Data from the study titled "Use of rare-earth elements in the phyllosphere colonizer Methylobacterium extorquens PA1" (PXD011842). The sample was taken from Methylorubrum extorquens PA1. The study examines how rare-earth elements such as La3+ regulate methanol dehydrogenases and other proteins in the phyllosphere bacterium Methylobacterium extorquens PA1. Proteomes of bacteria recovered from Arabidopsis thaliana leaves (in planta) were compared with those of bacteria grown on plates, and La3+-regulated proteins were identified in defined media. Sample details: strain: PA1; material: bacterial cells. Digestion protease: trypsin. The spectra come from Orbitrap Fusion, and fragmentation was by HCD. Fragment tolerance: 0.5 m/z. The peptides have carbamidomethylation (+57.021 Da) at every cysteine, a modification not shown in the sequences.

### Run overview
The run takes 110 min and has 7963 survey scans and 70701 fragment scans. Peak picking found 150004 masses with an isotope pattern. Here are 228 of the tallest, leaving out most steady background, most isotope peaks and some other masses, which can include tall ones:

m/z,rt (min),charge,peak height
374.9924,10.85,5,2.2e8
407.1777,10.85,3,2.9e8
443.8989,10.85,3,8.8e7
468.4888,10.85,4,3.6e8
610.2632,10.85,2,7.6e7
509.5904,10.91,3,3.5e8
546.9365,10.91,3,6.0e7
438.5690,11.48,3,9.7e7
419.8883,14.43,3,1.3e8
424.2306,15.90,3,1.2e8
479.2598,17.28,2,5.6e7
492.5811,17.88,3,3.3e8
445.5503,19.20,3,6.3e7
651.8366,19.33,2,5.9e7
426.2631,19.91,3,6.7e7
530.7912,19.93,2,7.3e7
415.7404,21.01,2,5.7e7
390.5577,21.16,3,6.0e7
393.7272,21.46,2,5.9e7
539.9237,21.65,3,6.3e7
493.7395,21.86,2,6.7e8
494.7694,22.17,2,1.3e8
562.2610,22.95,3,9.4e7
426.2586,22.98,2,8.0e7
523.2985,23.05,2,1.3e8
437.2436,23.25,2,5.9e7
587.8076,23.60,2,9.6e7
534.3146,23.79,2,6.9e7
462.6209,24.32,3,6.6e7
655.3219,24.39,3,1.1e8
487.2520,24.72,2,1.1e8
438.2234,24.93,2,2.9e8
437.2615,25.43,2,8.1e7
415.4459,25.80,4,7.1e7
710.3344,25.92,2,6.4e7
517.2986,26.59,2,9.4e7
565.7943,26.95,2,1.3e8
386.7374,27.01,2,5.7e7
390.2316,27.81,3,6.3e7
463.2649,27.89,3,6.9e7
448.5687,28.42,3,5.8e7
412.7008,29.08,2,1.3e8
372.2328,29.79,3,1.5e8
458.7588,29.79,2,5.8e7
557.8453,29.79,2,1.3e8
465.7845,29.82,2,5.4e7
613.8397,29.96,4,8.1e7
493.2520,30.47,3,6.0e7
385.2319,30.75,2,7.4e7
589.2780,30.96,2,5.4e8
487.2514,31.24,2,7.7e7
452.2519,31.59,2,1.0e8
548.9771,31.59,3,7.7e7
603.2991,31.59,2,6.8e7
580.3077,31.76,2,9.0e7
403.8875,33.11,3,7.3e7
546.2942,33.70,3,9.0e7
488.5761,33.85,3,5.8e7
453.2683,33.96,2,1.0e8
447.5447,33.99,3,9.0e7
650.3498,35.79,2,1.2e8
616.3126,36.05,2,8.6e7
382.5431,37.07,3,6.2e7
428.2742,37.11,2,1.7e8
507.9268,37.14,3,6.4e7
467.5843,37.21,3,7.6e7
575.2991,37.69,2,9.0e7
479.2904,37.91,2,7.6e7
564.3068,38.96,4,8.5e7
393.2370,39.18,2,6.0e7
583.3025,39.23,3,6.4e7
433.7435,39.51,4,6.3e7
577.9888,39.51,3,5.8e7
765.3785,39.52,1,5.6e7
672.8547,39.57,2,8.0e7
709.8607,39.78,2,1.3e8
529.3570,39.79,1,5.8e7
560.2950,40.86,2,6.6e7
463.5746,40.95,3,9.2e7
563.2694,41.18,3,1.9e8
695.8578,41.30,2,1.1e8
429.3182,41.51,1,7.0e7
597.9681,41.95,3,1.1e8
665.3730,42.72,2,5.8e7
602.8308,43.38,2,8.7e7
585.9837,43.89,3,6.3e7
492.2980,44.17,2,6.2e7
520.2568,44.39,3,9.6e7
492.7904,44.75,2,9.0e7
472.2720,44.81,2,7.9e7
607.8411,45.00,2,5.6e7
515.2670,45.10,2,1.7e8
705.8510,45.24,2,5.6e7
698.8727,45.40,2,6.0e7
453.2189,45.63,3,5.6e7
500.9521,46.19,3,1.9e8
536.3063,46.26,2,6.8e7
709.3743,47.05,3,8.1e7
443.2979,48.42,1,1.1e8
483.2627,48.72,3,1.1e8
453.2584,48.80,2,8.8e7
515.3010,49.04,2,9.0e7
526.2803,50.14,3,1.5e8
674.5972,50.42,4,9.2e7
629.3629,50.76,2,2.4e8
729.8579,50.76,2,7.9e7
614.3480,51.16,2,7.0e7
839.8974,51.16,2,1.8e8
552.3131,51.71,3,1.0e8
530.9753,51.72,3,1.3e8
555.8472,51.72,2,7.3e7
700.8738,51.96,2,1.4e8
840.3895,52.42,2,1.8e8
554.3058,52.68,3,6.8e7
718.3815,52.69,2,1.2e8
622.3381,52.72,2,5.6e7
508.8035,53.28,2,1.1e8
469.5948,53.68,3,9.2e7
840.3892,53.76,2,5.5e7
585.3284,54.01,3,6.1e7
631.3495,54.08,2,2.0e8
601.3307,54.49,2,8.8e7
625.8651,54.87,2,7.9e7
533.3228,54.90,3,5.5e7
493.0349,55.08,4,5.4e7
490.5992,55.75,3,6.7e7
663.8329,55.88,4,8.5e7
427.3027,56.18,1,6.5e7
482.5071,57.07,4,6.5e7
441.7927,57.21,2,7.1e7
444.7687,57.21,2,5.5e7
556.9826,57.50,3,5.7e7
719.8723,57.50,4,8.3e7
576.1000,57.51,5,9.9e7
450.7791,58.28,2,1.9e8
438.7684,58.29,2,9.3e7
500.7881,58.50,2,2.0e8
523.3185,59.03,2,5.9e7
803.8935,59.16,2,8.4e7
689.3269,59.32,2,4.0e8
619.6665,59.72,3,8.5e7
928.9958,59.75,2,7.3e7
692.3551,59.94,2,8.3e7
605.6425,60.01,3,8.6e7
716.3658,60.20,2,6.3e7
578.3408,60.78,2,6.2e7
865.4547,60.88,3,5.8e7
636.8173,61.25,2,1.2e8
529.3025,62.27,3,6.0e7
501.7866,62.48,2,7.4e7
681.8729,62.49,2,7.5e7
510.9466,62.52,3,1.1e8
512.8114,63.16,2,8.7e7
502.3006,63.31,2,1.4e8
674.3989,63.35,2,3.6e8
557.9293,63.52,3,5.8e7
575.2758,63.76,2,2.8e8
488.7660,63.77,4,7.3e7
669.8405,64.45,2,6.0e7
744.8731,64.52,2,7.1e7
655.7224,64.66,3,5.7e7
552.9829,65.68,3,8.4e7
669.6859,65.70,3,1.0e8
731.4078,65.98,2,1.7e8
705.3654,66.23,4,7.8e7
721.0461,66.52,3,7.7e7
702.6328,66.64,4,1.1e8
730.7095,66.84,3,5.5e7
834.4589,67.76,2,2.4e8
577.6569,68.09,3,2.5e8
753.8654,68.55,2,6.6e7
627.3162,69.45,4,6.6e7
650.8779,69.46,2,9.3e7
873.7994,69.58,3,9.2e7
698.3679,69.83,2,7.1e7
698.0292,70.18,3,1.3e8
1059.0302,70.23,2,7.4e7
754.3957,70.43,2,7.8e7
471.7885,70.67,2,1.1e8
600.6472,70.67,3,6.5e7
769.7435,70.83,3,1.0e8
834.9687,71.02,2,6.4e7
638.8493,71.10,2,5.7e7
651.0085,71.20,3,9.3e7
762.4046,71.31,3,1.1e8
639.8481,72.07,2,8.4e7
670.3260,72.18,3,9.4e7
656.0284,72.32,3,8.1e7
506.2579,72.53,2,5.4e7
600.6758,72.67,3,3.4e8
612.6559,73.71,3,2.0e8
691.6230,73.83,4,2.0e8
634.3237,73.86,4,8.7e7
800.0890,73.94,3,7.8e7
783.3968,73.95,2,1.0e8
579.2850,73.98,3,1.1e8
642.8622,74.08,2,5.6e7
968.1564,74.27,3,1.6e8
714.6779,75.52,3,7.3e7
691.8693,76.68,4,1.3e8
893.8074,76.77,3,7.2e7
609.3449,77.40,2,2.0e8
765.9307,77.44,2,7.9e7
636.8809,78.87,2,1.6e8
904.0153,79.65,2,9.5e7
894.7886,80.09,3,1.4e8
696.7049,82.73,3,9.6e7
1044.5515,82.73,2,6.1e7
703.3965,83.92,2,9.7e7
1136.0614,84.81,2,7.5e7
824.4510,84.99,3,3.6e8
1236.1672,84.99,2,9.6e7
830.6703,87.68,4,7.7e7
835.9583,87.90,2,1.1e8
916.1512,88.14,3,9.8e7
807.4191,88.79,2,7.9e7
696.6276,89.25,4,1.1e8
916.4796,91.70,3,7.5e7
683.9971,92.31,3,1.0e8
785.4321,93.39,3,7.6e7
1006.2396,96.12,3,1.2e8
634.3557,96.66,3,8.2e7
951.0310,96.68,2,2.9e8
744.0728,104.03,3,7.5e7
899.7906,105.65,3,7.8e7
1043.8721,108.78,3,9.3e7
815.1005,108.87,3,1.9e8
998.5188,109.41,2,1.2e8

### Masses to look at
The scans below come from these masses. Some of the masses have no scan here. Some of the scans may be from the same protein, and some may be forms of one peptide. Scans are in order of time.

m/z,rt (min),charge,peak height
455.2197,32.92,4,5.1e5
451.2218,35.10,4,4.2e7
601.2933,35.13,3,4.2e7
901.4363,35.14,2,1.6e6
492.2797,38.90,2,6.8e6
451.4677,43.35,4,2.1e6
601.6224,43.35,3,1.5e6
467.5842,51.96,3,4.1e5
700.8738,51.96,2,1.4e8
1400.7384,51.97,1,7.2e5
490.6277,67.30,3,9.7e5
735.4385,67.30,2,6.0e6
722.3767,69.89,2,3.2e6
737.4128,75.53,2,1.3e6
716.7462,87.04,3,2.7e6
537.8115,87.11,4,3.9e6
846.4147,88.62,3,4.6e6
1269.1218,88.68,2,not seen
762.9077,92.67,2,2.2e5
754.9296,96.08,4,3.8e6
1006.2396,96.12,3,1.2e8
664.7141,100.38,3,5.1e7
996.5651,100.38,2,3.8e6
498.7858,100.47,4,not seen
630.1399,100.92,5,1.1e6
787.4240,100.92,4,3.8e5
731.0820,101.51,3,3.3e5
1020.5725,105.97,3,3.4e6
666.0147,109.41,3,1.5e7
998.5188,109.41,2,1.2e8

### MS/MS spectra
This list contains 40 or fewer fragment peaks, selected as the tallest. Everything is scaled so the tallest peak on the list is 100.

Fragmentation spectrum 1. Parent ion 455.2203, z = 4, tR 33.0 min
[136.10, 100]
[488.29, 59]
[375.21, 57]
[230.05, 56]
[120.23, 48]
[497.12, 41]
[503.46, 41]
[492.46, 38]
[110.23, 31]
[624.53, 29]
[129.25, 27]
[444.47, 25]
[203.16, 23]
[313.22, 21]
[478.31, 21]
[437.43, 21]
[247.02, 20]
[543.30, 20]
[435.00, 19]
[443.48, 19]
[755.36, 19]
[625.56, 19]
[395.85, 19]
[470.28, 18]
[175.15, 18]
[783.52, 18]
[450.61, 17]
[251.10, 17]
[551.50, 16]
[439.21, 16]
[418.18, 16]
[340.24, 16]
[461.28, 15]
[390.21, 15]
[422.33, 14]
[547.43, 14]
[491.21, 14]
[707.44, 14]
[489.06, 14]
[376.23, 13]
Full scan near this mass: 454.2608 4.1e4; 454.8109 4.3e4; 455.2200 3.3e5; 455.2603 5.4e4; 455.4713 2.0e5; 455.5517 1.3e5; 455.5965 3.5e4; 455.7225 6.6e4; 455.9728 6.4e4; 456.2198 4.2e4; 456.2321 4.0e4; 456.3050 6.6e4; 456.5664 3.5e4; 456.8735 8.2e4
Labelled peaks:
y1 175.15
y3 375.21
y4 488.29
y5²⁺ 313.22
y7 783.52
y9²⁺ 492.46
y14³⁺ 503.46
b7²⁺ 418.18
y4-H2O 470.28
a3 340.24
imm. H 110.23
imm. Y 136.10
y3 M+1 376.23
Assignment: YM[Oxidation]GTNDHSIASHLVTR - 0.98
Source protein: Cyclic nucleotide-binding domain-containing protein (eshA, A0A1P8QJB3, Methylorubrum extorquens)

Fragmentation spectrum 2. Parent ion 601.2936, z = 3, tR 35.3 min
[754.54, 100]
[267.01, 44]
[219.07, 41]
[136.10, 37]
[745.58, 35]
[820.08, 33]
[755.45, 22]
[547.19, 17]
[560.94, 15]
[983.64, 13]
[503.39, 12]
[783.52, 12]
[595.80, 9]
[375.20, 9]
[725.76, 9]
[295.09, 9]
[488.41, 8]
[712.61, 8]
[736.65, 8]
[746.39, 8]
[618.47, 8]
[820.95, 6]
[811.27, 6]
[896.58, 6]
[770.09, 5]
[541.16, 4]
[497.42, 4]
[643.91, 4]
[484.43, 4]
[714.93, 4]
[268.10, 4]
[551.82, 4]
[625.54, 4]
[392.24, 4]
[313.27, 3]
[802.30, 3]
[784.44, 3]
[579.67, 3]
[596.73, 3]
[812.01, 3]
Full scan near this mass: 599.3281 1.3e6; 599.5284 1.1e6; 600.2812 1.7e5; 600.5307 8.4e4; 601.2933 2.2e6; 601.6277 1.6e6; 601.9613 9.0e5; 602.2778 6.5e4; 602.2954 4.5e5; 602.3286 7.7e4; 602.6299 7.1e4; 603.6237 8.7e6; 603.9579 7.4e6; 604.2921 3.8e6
Compared with scan 1, the neutral mass is about 15.99 Da lighter. The peaks in common include that scan's y3, y4, y5²⁺, y7 and y14³⁺.
Labelled peaks:
y3 375.20
y4 488.41
y5 625.54
y5²⁺ 313.27
y6 712.61
y7 783.52
y7²⁺ 392.24
y8 896.58
y9 983.64
y10²⁺ 560.94
y11²⁺ 618.47
y13²⁺ 725.76
y14²⁺ 754.54
y14³⁺ 503.39
y15²⁺ 820.08
y15³⁺ 547.19
b2 295.09
y14-H2O²⁺ 745.58
b7-NH3 802.30
imm. Y 136.10
y7 M+1 784.44
Assignment: YMGTNDHSIASHLVTR - 0.99
Source protein: Cyclic nucleotide-binding domain-containing protein (eshA, A0A1P8QJB3, Methylorubrum extorquens)

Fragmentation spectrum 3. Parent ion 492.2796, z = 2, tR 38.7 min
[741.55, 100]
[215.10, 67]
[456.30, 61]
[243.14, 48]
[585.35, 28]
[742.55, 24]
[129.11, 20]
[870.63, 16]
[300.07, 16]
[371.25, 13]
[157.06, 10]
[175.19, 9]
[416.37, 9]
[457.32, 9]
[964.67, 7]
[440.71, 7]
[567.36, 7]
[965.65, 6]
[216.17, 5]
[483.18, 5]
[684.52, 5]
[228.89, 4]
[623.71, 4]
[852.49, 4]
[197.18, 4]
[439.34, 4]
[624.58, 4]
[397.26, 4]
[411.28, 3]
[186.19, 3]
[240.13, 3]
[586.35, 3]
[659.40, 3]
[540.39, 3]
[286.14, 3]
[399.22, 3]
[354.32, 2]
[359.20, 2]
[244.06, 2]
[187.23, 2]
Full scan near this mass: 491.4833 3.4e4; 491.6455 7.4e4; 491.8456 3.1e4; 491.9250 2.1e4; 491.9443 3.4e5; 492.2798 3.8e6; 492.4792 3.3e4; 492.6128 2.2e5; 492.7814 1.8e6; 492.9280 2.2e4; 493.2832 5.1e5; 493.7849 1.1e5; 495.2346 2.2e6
Labelled peaks:
y1 175.19
y3 359.20
y4 456.30
y4²⁺ 228.89
y5 585.35
y6 684.52
y7 741.55
y8 870.63
b2 243.14
b3 300.07
b4 399.22
y1-H2O 157.06
y4-NH3 439.34
y5-H2O 567.36
y8-H2O 852.49
a2 215.10
y7²⁺ or a4 371.25
y4 M+1 457.32
y5 M+1 586.35
y7 M+1 742.55
Assignment: LEGVEPAIR - 0.99
Source protein: Isochorismatase hydrolase (Mchl_4163, B7L135, Methylorubrum extorquens)

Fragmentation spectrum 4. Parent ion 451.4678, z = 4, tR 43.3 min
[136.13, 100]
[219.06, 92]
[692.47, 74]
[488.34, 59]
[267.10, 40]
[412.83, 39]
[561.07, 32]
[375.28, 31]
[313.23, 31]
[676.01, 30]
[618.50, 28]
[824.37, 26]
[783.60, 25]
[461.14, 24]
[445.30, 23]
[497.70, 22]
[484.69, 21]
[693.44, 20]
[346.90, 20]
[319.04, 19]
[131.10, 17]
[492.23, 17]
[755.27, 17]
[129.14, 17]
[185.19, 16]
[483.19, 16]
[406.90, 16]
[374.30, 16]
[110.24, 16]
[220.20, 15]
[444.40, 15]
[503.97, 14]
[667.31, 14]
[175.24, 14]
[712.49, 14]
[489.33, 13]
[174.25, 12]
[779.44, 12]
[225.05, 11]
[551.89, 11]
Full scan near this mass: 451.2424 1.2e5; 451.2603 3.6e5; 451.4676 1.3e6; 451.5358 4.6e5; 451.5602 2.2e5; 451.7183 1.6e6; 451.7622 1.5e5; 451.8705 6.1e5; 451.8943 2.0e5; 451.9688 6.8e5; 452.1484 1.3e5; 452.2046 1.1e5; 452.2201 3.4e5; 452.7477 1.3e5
Against scan 2, the neutral mass is about 0.98 Da heavier. The peaks in common include scan 2's y3, y4, y5²⁺, y6, y7, y10²⁺ and y11²⁺.
Labelled peaks:
y1 175.24
y3 375.28
y4 488.34
y5²⁺ 313.23
y6 712.49
y7 783.60
y9²⁺ 492.23
y10²⁺ 561.07
y11²⁺ 618.50
y11³⁺ 412.83
y12²⁺ 676.01
a2 267.10
y14²⁺ or b14-H2O²⁺ 755.27
imm. H 110.24
imm. Y 136.13
y4 M+1 489.33
Assignment: YMGTN[Deamidated]DHSIASHLVTR - 0.90
Source protein: Cyclic nucleotide-binding domain-containing protein (eshA, A0A1P8QJB3, Methylorubrum extorquens)

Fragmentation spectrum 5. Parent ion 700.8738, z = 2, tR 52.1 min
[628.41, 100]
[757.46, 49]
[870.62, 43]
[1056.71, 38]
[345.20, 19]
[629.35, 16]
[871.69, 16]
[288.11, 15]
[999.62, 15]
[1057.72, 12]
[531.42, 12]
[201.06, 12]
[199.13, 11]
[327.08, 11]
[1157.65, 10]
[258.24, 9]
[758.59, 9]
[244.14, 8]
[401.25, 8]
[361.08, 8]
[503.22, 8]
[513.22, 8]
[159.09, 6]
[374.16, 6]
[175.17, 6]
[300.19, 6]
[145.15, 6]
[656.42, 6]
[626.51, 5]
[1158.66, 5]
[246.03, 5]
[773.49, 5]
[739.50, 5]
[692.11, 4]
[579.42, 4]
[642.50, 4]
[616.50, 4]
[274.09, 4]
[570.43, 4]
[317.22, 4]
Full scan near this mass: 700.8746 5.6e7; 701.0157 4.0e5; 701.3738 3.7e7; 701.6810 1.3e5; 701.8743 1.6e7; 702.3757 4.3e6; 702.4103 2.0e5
Labelled peaks:
y1 175.17
y2 274.09
y3 361.08
y5 531.42
y6 628.41
y7 757.46
y8 870.62
y9 999.62
y10 1056.71
y11 1157.65
y11²⁺ 579.42
b2 145.15
b3 244.14
b4 345.20
b8 773.49
y7-H2O 739.50
y11-H2O²⁺ 570.43
b4-H2O 327.08
b6-H2O 513.22
b7-H2O 626.51
a4 317.22
a5 374.16
a6 503.22
precursor-H2O²⁺ 692.11
y6 M+1 629.35
y7 M+1 758.59
y8 M+1 871.69
y10 M+1 1057.72
y11 M+1 1158.66
Assignment: SGVTGEIEPGLSVR - 0.99
Source protein: Cyclic nucleotide-binding domain-containing protein (eshA, A0A1P8QJB3, Methylorubrum extorquens)

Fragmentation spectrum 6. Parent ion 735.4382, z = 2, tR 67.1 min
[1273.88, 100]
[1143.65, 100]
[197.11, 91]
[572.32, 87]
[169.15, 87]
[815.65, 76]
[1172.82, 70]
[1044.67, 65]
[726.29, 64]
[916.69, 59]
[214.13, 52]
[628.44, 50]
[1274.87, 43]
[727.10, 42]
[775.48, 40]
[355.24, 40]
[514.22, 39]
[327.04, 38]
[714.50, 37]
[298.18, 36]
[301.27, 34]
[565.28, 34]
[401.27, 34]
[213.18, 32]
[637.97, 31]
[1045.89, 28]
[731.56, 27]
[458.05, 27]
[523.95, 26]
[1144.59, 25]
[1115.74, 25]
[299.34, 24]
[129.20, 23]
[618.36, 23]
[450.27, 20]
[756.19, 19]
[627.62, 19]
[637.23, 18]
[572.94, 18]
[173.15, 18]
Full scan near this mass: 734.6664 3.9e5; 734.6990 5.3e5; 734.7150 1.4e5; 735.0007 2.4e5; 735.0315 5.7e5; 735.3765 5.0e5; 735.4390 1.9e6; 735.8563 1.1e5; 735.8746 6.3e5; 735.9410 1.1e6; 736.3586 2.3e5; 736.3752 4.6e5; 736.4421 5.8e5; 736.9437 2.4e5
Labelled peaks:
y3 401.27
y5 627.62
y6 714.50
y7 815.65
y8 916.69
y9 1044.67
y10 1115.74
y11 1172.82
y12 1273.88
b2 197.11
b3 298.18
b4 355.24
a2 169.15
y8-H2O²⁺ or y8-NH3²⁺ 450.27
b7-H2O or y12²⁺ 637.23
precursor-H2O²⁺ 726.29
y12 M+1 1274.87
Assignment: PVTGAQTTSILLLR - 0.99
Source protein: Cyclic nucleotide-binding domain-containing protein (eshA, A0A1P8QJB3, Methylorubrum extorquens)

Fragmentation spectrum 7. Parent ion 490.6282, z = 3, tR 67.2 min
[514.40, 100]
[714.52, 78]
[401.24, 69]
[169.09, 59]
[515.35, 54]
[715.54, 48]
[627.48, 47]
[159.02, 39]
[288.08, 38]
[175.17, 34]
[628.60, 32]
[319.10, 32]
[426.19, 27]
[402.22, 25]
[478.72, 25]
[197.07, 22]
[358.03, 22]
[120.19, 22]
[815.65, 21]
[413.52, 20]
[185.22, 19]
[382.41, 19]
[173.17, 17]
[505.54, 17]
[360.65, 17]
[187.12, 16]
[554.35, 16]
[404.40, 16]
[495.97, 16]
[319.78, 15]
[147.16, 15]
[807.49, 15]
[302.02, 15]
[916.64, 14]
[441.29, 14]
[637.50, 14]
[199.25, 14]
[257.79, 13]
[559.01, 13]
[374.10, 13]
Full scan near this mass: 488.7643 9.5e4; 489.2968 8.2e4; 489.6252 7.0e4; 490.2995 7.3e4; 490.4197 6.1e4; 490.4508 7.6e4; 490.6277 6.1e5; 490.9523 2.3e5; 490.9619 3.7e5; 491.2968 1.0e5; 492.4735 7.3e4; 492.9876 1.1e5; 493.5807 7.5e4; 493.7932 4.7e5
Same neutral mass as scan 6, at another charge and at about the same time. The peaks in common include that scan's b2, y3, y5, y6, y7 and y8.
Labelled peaks:
y1 175.17
y2 288.08
y3 401.24
y4 514.40
y4²⁺ 257.79
y5 627.48
y6 714.52
y6²⁺ 358.03
y7 815.65
y8 916.64
y12²⁺ 637.50
b2 197.07
b5 426.19
b6 554.35
b10²⁺ 478.72
b7-H2O²⁺ 319.10
b9-H2O²⁺ 413.52
a2 169.09
y3 M+1 402.22
Assignment: PVTGAQTTSILLLR - 0.99
Source protein: Cyclic nucleotide-binding domain-containing protein (eshA, A0A1P8QJB3, Methylorubrum extorquens)

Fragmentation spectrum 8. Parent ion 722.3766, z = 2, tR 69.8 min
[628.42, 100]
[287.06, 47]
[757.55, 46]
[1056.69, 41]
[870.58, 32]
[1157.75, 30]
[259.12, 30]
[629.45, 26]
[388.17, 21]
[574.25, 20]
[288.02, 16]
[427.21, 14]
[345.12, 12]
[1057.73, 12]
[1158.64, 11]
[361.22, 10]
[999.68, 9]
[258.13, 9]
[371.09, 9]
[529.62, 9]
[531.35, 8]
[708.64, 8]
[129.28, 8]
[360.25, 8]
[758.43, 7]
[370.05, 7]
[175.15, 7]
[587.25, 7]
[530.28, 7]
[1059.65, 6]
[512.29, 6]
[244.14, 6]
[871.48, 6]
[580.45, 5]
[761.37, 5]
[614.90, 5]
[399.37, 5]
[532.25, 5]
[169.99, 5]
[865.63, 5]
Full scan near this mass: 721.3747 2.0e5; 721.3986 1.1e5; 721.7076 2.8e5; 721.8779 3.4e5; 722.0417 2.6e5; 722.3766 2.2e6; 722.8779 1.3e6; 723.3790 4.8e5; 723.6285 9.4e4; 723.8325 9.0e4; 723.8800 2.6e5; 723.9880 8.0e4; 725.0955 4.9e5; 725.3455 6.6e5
Against scan 5, the neutral mass is about 43.01 Da heavier. Recurring here: scan 5's y3, y5, y6, y7, y8, y9, y10 and y11. Moved by the same mass: that scan's b3 to 287.06, b4 to 388.17.
Labelled peaks:
y1 175.15
y3 361.22
y5 531.35
y6 628.42
y7 757.55
y8 870.58
y9 999.68
y10 1056.69
y11 1157.75
b3 287.06
b4 388.17
b6 574.25
b2-H2O 169.99
b5-H2O 427.21
a3 259.12
a4 360.25
y6 M+1 629.45
y7 M+1 758.43
y8 M+1 871.48
y10 M+1 1057.73
y11 M+1 1158.64
Assignment: [Carbamyl]-SGVTGEIEPGLSVR - 0.90
Source protein: Cyclic nucleotide-binding domain-containing protein (eshA, A0A1P8QJB3, Methylorubrum extorquens)

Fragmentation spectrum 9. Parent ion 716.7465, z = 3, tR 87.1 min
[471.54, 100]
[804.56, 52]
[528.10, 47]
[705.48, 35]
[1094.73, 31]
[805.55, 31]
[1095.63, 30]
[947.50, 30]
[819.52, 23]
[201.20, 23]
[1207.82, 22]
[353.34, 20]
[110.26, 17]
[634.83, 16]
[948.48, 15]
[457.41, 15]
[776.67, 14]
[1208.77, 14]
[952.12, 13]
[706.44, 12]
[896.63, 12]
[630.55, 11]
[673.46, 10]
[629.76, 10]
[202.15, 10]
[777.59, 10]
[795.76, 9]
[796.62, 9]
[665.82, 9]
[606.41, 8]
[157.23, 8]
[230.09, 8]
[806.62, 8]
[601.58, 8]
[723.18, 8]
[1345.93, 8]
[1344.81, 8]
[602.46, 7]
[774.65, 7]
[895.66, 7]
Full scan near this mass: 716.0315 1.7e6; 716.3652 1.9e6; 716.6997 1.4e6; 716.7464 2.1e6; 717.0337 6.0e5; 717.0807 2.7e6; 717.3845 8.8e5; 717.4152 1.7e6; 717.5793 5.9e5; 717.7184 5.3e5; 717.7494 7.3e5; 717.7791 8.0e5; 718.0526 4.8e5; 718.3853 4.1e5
Labelled peaks:
y6 819.52
y8 947.50
y9 1094.73
y10 1207.82
y11 1344.81
b6 606.41
b7 705.48
b7²⁺ 353.34
b8 804.56
b9²⁺ 471.54
b10²⁺ 528.10
b11²⁺ 601.58
b12²⁺ 629.76
b13²⁺ 665.82
b3²⁺ or y1-H2O 157.23
imm. H 110.26
b7 M+1 706.44
b8 M+1 805.55
y8 M+1 948.48
y10 M+1 1208.77
y11 M+1 1345.93
Assignment: RGVPPVVVHLFGAPFITWR - 0.99
Source protein: Cyclic nucleotide-binding domain-containing protein (eshA, A0A1P8QJB3, Methylorubrum extorquens)

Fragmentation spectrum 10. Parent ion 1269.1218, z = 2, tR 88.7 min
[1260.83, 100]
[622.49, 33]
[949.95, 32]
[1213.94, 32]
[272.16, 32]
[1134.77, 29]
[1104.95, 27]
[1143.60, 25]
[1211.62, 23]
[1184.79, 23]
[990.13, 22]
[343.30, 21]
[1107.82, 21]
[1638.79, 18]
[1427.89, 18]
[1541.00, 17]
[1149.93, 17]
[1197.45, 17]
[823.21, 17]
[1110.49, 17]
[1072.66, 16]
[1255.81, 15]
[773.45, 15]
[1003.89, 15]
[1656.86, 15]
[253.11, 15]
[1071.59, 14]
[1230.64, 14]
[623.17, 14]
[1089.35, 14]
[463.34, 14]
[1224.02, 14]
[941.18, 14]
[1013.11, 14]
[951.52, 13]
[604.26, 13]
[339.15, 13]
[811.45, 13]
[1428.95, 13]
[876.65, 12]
Labelled peaks:
y2 272.16
y3 343.30
y7 773.45
y10 1071.59
y11 1184.79
y12 1255.81
y14 1427.89
y15 1541.00
y22²⁺ 1107.82
b2 253.11
b7 622.49
b11 1110.49
b12 1211.62
b7-H2O 604.26
y14 M+1 1428.95
Assignment: HDAGPGSPYDLTAAIGQISDEVAPR - 0.99
Source protein: Isochorismatase hydrolase (Mchl_4163, B7L135, Methylorubrum extorquens)

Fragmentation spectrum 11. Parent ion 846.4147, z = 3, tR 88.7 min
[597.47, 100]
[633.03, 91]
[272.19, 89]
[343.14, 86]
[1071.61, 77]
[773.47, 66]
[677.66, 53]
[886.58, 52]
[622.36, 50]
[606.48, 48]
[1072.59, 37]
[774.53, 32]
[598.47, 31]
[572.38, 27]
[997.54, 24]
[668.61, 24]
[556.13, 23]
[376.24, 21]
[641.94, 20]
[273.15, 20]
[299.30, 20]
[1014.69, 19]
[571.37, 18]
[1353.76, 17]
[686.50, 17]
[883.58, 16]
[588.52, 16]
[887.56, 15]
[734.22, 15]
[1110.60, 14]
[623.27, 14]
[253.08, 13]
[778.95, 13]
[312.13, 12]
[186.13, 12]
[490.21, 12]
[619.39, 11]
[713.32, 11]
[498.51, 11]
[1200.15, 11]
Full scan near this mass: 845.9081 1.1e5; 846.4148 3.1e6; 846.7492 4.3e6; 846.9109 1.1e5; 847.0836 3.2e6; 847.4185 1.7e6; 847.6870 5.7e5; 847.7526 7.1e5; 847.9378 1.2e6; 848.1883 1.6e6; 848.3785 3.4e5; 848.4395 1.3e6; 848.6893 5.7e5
The same neutral mass as scan 10, at another charge and at about the same time. Recurring here: scan 10's b2, b7, b11, y2, y3, y7 and y10.
Labelled peaks:
y2 272.19
y3 343.14
y5 571.37
y6 686.50
y7 773.47
y8 886.58
y9 1014.69
y10 1071.61
b2 253.08
b7 622.36
b7²⁺ 312.13
b10 997.54
b11 1110.60
b11²⁺ 556.13
b12²⁺ 606.48
b13²⁺ 641.94
b14 1353.76
b14²⁺ 677.66
b15²⁺ 734.22
y12-H2O²⁺ 619.39
b12-H2O²⁺ 597.47
b13-H2O²⁺ 633.03
b14-H2O²⁺ 668.61
b7 M+1 623.27
y7 M+1 774.53
y8 M+1 887.56
y10 M+1 1072.59
Assignment: HDAGPGSPYDLTAAIGQISDEVAPR - 0.99
Source protein: Isochorismatase hydrolase (Mchl_4163, B7L135, Methylorubrum extorquens)

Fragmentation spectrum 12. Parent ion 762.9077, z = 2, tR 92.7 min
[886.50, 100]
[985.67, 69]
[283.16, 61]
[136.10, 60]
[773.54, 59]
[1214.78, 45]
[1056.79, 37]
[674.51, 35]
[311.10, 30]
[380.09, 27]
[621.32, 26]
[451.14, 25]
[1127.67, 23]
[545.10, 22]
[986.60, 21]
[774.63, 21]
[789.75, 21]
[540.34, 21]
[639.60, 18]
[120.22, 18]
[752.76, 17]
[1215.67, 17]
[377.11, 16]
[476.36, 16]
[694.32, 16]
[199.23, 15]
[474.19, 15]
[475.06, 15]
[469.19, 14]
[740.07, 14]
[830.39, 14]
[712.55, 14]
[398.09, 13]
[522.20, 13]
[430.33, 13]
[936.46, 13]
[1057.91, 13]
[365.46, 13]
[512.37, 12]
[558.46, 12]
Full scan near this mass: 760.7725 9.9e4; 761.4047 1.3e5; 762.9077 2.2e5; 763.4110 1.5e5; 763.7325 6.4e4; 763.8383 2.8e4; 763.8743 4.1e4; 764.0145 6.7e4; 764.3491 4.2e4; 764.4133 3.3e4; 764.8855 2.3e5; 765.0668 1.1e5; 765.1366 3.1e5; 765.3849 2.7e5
Labelled peaks:
y4 430.33
y6 674.51
y7 773.54
y8 886.50
y9 985.67
y10 1056.79
y11 1127.67
y12 1214.78
b2 311.10
b3 398.09
b4 469.19
b5 540.34
b6 639.60
b3-H2O 380.09
b4-H2O 451.14
b5-H2O 522.20
b6-H2O 621.32
a2 283.16
a5 512.37
imm. F 120.22
y7 M+1 774.63
y9 M+1 986.60
y10 M+1 1057.91
y12 M+1 1215.67
Assignment: YFSAAVLVEDAIAR - 0.99
Source protein: Cyclic nucleotide-binding domain-containing protein (eshA, A0A1P8QJB3, Methylorubrum extorquens)

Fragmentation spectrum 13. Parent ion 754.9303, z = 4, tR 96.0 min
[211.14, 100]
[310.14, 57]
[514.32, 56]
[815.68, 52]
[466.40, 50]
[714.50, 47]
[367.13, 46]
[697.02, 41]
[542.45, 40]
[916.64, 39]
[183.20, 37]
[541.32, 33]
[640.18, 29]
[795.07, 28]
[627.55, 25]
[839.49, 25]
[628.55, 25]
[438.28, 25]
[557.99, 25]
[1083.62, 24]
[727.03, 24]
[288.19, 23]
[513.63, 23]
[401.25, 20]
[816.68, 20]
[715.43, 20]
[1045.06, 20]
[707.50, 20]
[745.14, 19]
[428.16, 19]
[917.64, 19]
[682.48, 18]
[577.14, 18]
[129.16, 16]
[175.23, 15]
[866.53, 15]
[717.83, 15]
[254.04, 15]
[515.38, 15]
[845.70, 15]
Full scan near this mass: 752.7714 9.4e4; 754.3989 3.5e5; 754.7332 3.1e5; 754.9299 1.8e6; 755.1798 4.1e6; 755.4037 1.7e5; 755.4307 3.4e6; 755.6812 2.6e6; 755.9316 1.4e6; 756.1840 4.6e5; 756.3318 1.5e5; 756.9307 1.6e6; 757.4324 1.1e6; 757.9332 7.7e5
Compared with scan 7, this peptide measures about 1546.83 Da heavier. Shared peaks include that scan's y1, y2, y3, y4, y5, y6, y7 and y8.
Labelled peaks:
y1 175.23
y2 288.19
y3 401.25
y4 514.32
y5 627.55
y6 714.50
y7 815.68
y8 916.64
b3 254.04
b4 367.13
b5 466.40
a2 129.16
a5 or b9-H2O²⁺ 438.28
y4 M+1 515.38
y6 M+1 715.43
y7 M+1 816.68
y8 M+1 917.64
Assignment: GVPLVPSDKLPIDTDPVTGAQTTSILLLR - 0.90
Source protein: Cyclic nucleotide-binding domain-containing protein (eshA, A0A1P8QJB3, Methylorubrum extorquens)

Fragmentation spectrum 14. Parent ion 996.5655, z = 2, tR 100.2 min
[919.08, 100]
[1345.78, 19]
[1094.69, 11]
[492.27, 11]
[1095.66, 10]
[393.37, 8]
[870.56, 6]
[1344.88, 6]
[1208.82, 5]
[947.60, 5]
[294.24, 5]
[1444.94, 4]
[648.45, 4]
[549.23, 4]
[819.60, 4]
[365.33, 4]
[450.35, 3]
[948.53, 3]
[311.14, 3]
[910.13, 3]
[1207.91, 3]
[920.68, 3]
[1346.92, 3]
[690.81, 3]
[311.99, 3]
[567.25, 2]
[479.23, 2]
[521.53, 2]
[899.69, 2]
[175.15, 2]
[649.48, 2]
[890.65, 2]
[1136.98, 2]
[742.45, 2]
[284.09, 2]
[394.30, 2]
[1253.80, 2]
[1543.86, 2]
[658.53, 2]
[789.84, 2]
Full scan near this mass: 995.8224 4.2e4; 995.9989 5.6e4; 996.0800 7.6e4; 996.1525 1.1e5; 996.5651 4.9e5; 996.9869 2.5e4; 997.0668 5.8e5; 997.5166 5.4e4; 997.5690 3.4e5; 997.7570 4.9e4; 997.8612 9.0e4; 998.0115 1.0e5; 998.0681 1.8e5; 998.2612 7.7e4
Against scan 9, the neutral mass is about 156.10 Da lighter. Recurring here: scan 9's y6, y8, y9, y10 and y11. Moved by the same mass: that scan's b6 to 450.35 (b5 here), b7 to 549.23 (b6 here), b8 to 648.45 (b7 here).
Labelled peaks:
y1 175.15
y6 819.60
y7 890.65
y8 947.60
y9 1094.69
y10 1207.91
y11 1344.88
b5 450.35
b6 549.23
b7 648.45
b13-NH3 1253.80
a6 521.53
b7 M+1 649.48
y8 M+1 948.53
Assignment: GVPPVVVHLFGAPFITWR - 0.90
Source protein: Cyclic nucleotide-binding domain-containing protein (eshA, A0A1P8QJB3, Methylorubrum extorquens)

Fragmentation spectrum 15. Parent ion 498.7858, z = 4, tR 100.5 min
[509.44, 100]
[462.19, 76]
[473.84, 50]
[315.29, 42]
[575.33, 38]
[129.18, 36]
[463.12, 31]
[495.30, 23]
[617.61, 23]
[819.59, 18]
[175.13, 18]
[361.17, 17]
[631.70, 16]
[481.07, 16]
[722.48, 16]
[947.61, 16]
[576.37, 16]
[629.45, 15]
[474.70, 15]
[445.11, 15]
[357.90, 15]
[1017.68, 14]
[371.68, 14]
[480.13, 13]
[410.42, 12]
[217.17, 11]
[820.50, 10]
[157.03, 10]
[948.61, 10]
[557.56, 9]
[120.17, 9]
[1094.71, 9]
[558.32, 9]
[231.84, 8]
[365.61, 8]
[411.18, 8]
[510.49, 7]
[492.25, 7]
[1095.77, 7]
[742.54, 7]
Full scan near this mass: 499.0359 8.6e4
The same neutral mass as scan 14, at another charge and at about the same time. Recurring here: that scan's y1, y6, y8 and y9.
Labelled peaks:
y1 175.13
y2 361.17
y3 462.19
y3²⁺ 231.84
y4 575.33
y6 819.59
y6²⁺ 410.42
y8 947.61
y9 1094.71
b2 157.03
a2 129.18
y5 or y12²⁺ 722.48
imm. F 120.17
y3 M+1 463.12
y4 M+1 576.37
y6 M+1 820.50
y8 M+1 948.61
y9 M+1 1095.77
Assignment: GVPPVVVHLFGAPFITWR - 0.99
Source protein: Cyclic nucleotide-binding domain-containing protein (eshA, A0A1P8QJB3, Methylorubrum extorquens)

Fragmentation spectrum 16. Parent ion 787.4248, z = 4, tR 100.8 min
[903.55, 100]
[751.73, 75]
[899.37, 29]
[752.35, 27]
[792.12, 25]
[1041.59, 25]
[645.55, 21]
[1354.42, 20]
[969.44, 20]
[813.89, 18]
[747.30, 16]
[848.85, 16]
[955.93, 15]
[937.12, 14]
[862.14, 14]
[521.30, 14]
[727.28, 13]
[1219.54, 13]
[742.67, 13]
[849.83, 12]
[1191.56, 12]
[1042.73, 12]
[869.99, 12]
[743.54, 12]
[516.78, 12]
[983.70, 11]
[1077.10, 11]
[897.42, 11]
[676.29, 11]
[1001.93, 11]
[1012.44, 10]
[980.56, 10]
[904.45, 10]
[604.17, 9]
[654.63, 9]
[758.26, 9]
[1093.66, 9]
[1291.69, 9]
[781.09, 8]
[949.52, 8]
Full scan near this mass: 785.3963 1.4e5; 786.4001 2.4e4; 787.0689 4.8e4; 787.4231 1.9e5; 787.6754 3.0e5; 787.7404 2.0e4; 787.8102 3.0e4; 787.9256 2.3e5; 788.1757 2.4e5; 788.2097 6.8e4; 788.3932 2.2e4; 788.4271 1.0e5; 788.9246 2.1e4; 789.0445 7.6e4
Labelled peaks:
y9 1041.59
y9²⁺ 521.30
y12²⁺ 742.67
y13²⁺ 792.12
y14²⁺ 848.85
y15²⁺ 899.37
y16²⁺ 955.93
y17²⁺ 1012.44
y18²⁺ 1077.10
y23²⁺ 1354.42
y23³⁺ 903.55
y24³⁺ 937.12
y25³⁺ 969.44
b12-H2O 1219.54
b18-H2O²⁺ 980.56
y9 M+1 1042.73
Assignment: SGPPTPDDLDELLTLVWKKPAFFVAHPR - 0.90
Source protein: Cyclic nucleotide-binding domain-containing protein (eshA, A0A1P8QJB3, Methylorubrum extorquens)

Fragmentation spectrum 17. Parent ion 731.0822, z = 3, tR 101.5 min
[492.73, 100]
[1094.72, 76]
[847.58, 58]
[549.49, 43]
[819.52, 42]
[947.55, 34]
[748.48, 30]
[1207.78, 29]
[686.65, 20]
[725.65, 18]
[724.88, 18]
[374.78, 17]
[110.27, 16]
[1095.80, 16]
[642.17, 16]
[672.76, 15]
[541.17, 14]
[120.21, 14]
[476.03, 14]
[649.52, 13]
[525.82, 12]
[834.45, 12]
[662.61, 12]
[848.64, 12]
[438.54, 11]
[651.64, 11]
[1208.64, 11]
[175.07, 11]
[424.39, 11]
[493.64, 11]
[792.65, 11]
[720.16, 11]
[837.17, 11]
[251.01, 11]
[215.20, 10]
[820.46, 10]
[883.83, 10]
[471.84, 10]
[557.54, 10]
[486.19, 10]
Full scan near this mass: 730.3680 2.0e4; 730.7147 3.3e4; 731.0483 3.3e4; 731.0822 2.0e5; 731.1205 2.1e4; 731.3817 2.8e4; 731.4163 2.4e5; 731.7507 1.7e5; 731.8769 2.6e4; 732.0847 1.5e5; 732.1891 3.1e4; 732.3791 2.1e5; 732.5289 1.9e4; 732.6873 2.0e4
Relative to scan 9, this peptide measures about 43.01 Da heavier. The peaks in common include scan 9's y6, y8, y9 and y10. Shifted by that mass, divided by the ion's charge: scan 9's b6 to 649.52, b7 to 748.48, b7²⁺ to 374.78, b8 to 847.58, b9²⁺ to 492.73.
Labelled peaks:
y1 175.07
y6 819.52
y8 947.55
y9 1094.72
y10 1207.78
b6 649.52
b7 748.48
b7²⁺ 374.78
b8 847.58
b8²⁺ 424.39
b9²⁺ 492.73
b10²⁺ 549.49
b12²⁺ 651.64
imm. H 110.27
imm. F 120.21
y6 M+1 820.46
b8 M+1 848.64
y9 M+1 1095.80
y10 M+1 1208.64
Assignment: [Carbamyl]-RGVPPVVVHLFGAPFITWR - 0.55
Source protein: Cyclic nucleotide-binding domain-containing protein (eshA, A0A1P8QJB3, Methylorubrum extorquens), if the peptide is right

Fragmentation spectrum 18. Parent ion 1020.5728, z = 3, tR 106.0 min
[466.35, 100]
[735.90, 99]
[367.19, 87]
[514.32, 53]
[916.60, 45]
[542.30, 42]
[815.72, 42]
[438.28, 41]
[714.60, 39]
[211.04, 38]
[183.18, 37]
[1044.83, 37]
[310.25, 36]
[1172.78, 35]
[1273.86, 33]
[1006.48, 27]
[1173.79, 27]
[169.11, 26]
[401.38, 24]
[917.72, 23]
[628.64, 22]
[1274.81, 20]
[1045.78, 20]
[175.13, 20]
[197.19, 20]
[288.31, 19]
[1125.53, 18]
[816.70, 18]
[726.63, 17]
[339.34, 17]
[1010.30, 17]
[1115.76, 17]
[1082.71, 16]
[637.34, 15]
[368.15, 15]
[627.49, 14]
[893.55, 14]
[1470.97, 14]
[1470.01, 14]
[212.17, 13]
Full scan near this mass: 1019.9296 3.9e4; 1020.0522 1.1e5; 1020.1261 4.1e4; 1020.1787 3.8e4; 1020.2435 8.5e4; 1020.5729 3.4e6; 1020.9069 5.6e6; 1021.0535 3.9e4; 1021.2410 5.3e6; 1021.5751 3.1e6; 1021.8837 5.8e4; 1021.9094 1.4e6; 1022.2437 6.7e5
Compared with scan 13, this peptide measures about 43.00 Da heavier. The peaks in common include that scan's y1, y2, y3, y4, y5, y6, y7 and y8.
Labelled peaks:
y1 175.13
y2 288.31
y3 401.38
y4 514.32
y5 627.49
y6 714.60
y7 815.72
y8 916.60
y9 1044.83
y10 1115.76
y11 1172.78
y12 1273.86
y12²⁺ 637.34
y14 1470.01
y14²⁺ 735.90
y19²⁺ 1006.48
b4 367.19
b5 466.35
y14-H2O²⁺ 726.63
a4 339.34
b4 M+1 368.15
y7 M+1 816.70
y8 M+1 917.72
y9 M+1 1045.78
y12 M+1 1274.81
y14 M+1 1470.97
Assignment: GVPLVPSDK[Carbamyl]LPIDTDPVTGAQTTSILLLR - 0.65
Source protein: Cyclic nucleotide-binding domain-containing protein (eshA, A0A1P8QJB3, Methylorubrum extorquens), if the peptide is right

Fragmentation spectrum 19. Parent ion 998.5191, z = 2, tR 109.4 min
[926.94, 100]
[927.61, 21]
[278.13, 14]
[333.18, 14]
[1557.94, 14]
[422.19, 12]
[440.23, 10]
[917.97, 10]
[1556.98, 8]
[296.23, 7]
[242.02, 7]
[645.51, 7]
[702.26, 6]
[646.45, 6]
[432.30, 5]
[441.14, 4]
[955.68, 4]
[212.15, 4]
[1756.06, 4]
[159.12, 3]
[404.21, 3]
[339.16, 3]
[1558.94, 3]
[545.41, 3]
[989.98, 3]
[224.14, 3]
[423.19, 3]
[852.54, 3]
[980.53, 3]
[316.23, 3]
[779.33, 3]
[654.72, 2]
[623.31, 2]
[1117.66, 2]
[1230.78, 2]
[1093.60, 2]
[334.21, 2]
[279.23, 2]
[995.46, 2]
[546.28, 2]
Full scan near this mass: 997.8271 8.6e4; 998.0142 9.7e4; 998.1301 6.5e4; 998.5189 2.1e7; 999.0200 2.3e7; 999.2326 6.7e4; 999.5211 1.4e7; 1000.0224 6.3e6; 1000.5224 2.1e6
Labelled peaks:
y2 333.18
y3 432.30
y4 545.41
y5 646.45
y13 1556.98
y16²⁺ 926.94
b3 242.02
b4 339.16
b5 440.23
b10 995.46
y2-NH3 316.23
b3-H2O 224.14
b5-H2O 422.19
y16-H2O²⁺ or y16-NH3²⁺ 917.97
imm. W 159.12
b5 M+1 441.14
Assignment: SGPPTPDDLDELLTLVWK - 0.99
Source protein: Cyclic nucleotide-binding domain-containing protein (eshA, A0A1P8QJB3, Methylorubrum extorquens)

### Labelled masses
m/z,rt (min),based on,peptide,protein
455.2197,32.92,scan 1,YM[Oxidation]GTNDHSIASHLVTR,eshA
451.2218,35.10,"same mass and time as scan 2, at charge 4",YMGTNDHSIASHLVTR,eshA
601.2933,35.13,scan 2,YMGTNDHSIASHLVTR,eshA
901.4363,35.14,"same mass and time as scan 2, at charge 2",YMGTNDHSIASHLVTR,eshA
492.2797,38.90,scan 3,LEGVEPAIR,Isochorismatase hydrolase (B7L135)
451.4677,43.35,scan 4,YMGTN[Deamidated]DHSIASHLVTR,eshA
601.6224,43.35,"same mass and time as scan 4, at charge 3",YMGTN[Deamidated]DHSIASHLVTR,eshA
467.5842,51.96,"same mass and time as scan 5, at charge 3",SGVTGEIEPGLSVR,eshA
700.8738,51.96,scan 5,SGVTGEIEPGLSVR,eshA
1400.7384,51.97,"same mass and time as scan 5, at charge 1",SGVTGEIEPGLSVR,eshA
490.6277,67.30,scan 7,PVTGAQTTSILLLR,eshA
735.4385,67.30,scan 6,PVTGAQTTSILLLR,eshA
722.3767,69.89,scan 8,[Carbamyl]-SGVTGEIEPGLSVR,eshA
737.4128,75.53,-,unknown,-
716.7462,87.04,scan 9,RGVPPVVVHLFGAPFITWR,eshA
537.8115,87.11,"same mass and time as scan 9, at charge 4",RGVPPVVVHLFGAPFITWR,eshA
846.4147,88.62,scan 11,HDAGPGSPYDLTAAIGQISDEVAPR,Isochorismatase hydrolase (B7L135)
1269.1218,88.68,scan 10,HDAGPGSPYDLTAAIGQISDEVAPR,Isochorismatase hydrolase (B7L135)
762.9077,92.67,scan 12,YFSAAVLVEDAIAR,eshA
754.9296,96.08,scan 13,GVPLVPSDKLPIDTDPVTGAQTTSILLLR,eshA
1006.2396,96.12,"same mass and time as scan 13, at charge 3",GVPLVPSDKLPIDTDPVTGAQTTSILLLR,eshA
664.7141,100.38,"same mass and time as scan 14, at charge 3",GVPPVVVHLFGAPFITWR,eshA
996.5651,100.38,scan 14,GVPPVVVHLFGAPFITWR,eshA
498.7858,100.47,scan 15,GVPPVVVHLFGAPFITWR,eshA
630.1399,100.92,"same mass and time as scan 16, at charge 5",SGPPTPDDLDELLTLVWKKPAFFVAHPR,eshA
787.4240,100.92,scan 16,SGPPTPDDLDELLTLVWKKPAFFVAHPR,eshA
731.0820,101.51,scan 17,[Carbamyl]-RGVPPVVVHLFGAPFITWR (uncertain),"eshA, if the peptide is right"
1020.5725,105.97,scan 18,GVPLVPSDK[Carbamyl]LPIDTDPVTGAQTTSILLLR (uncertain),"eshA, if the peptide is right"
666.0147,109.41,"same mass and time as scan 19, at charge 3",SGPPTPDDLDELLTLVWK,eshA
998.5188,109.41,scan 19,SGPPTPDDLDELLTLVWK,eshA

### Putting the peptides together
- Scans 1, 2, 4, 5, 6, 7, 8, 9, 12, 13, 14, 15, 16 and 19: 9 peptides of Cyclic nucleotide-binding domain-containing protein (eshA, A0A1P8QJB3, Methylorubrum extorquens). These scans cover residues 307-334, 346-393 and 407-450 of its 463 residues. Scans 17 and 18 may belong here too.
- Scans 3, 10 and 11: 2 peptides of Isochorismatase hydrolase (Mchl_4163, B7L135, Methylorubrum extorquens). These scans cover residues 41-49 and 70-94 of its 199 residues.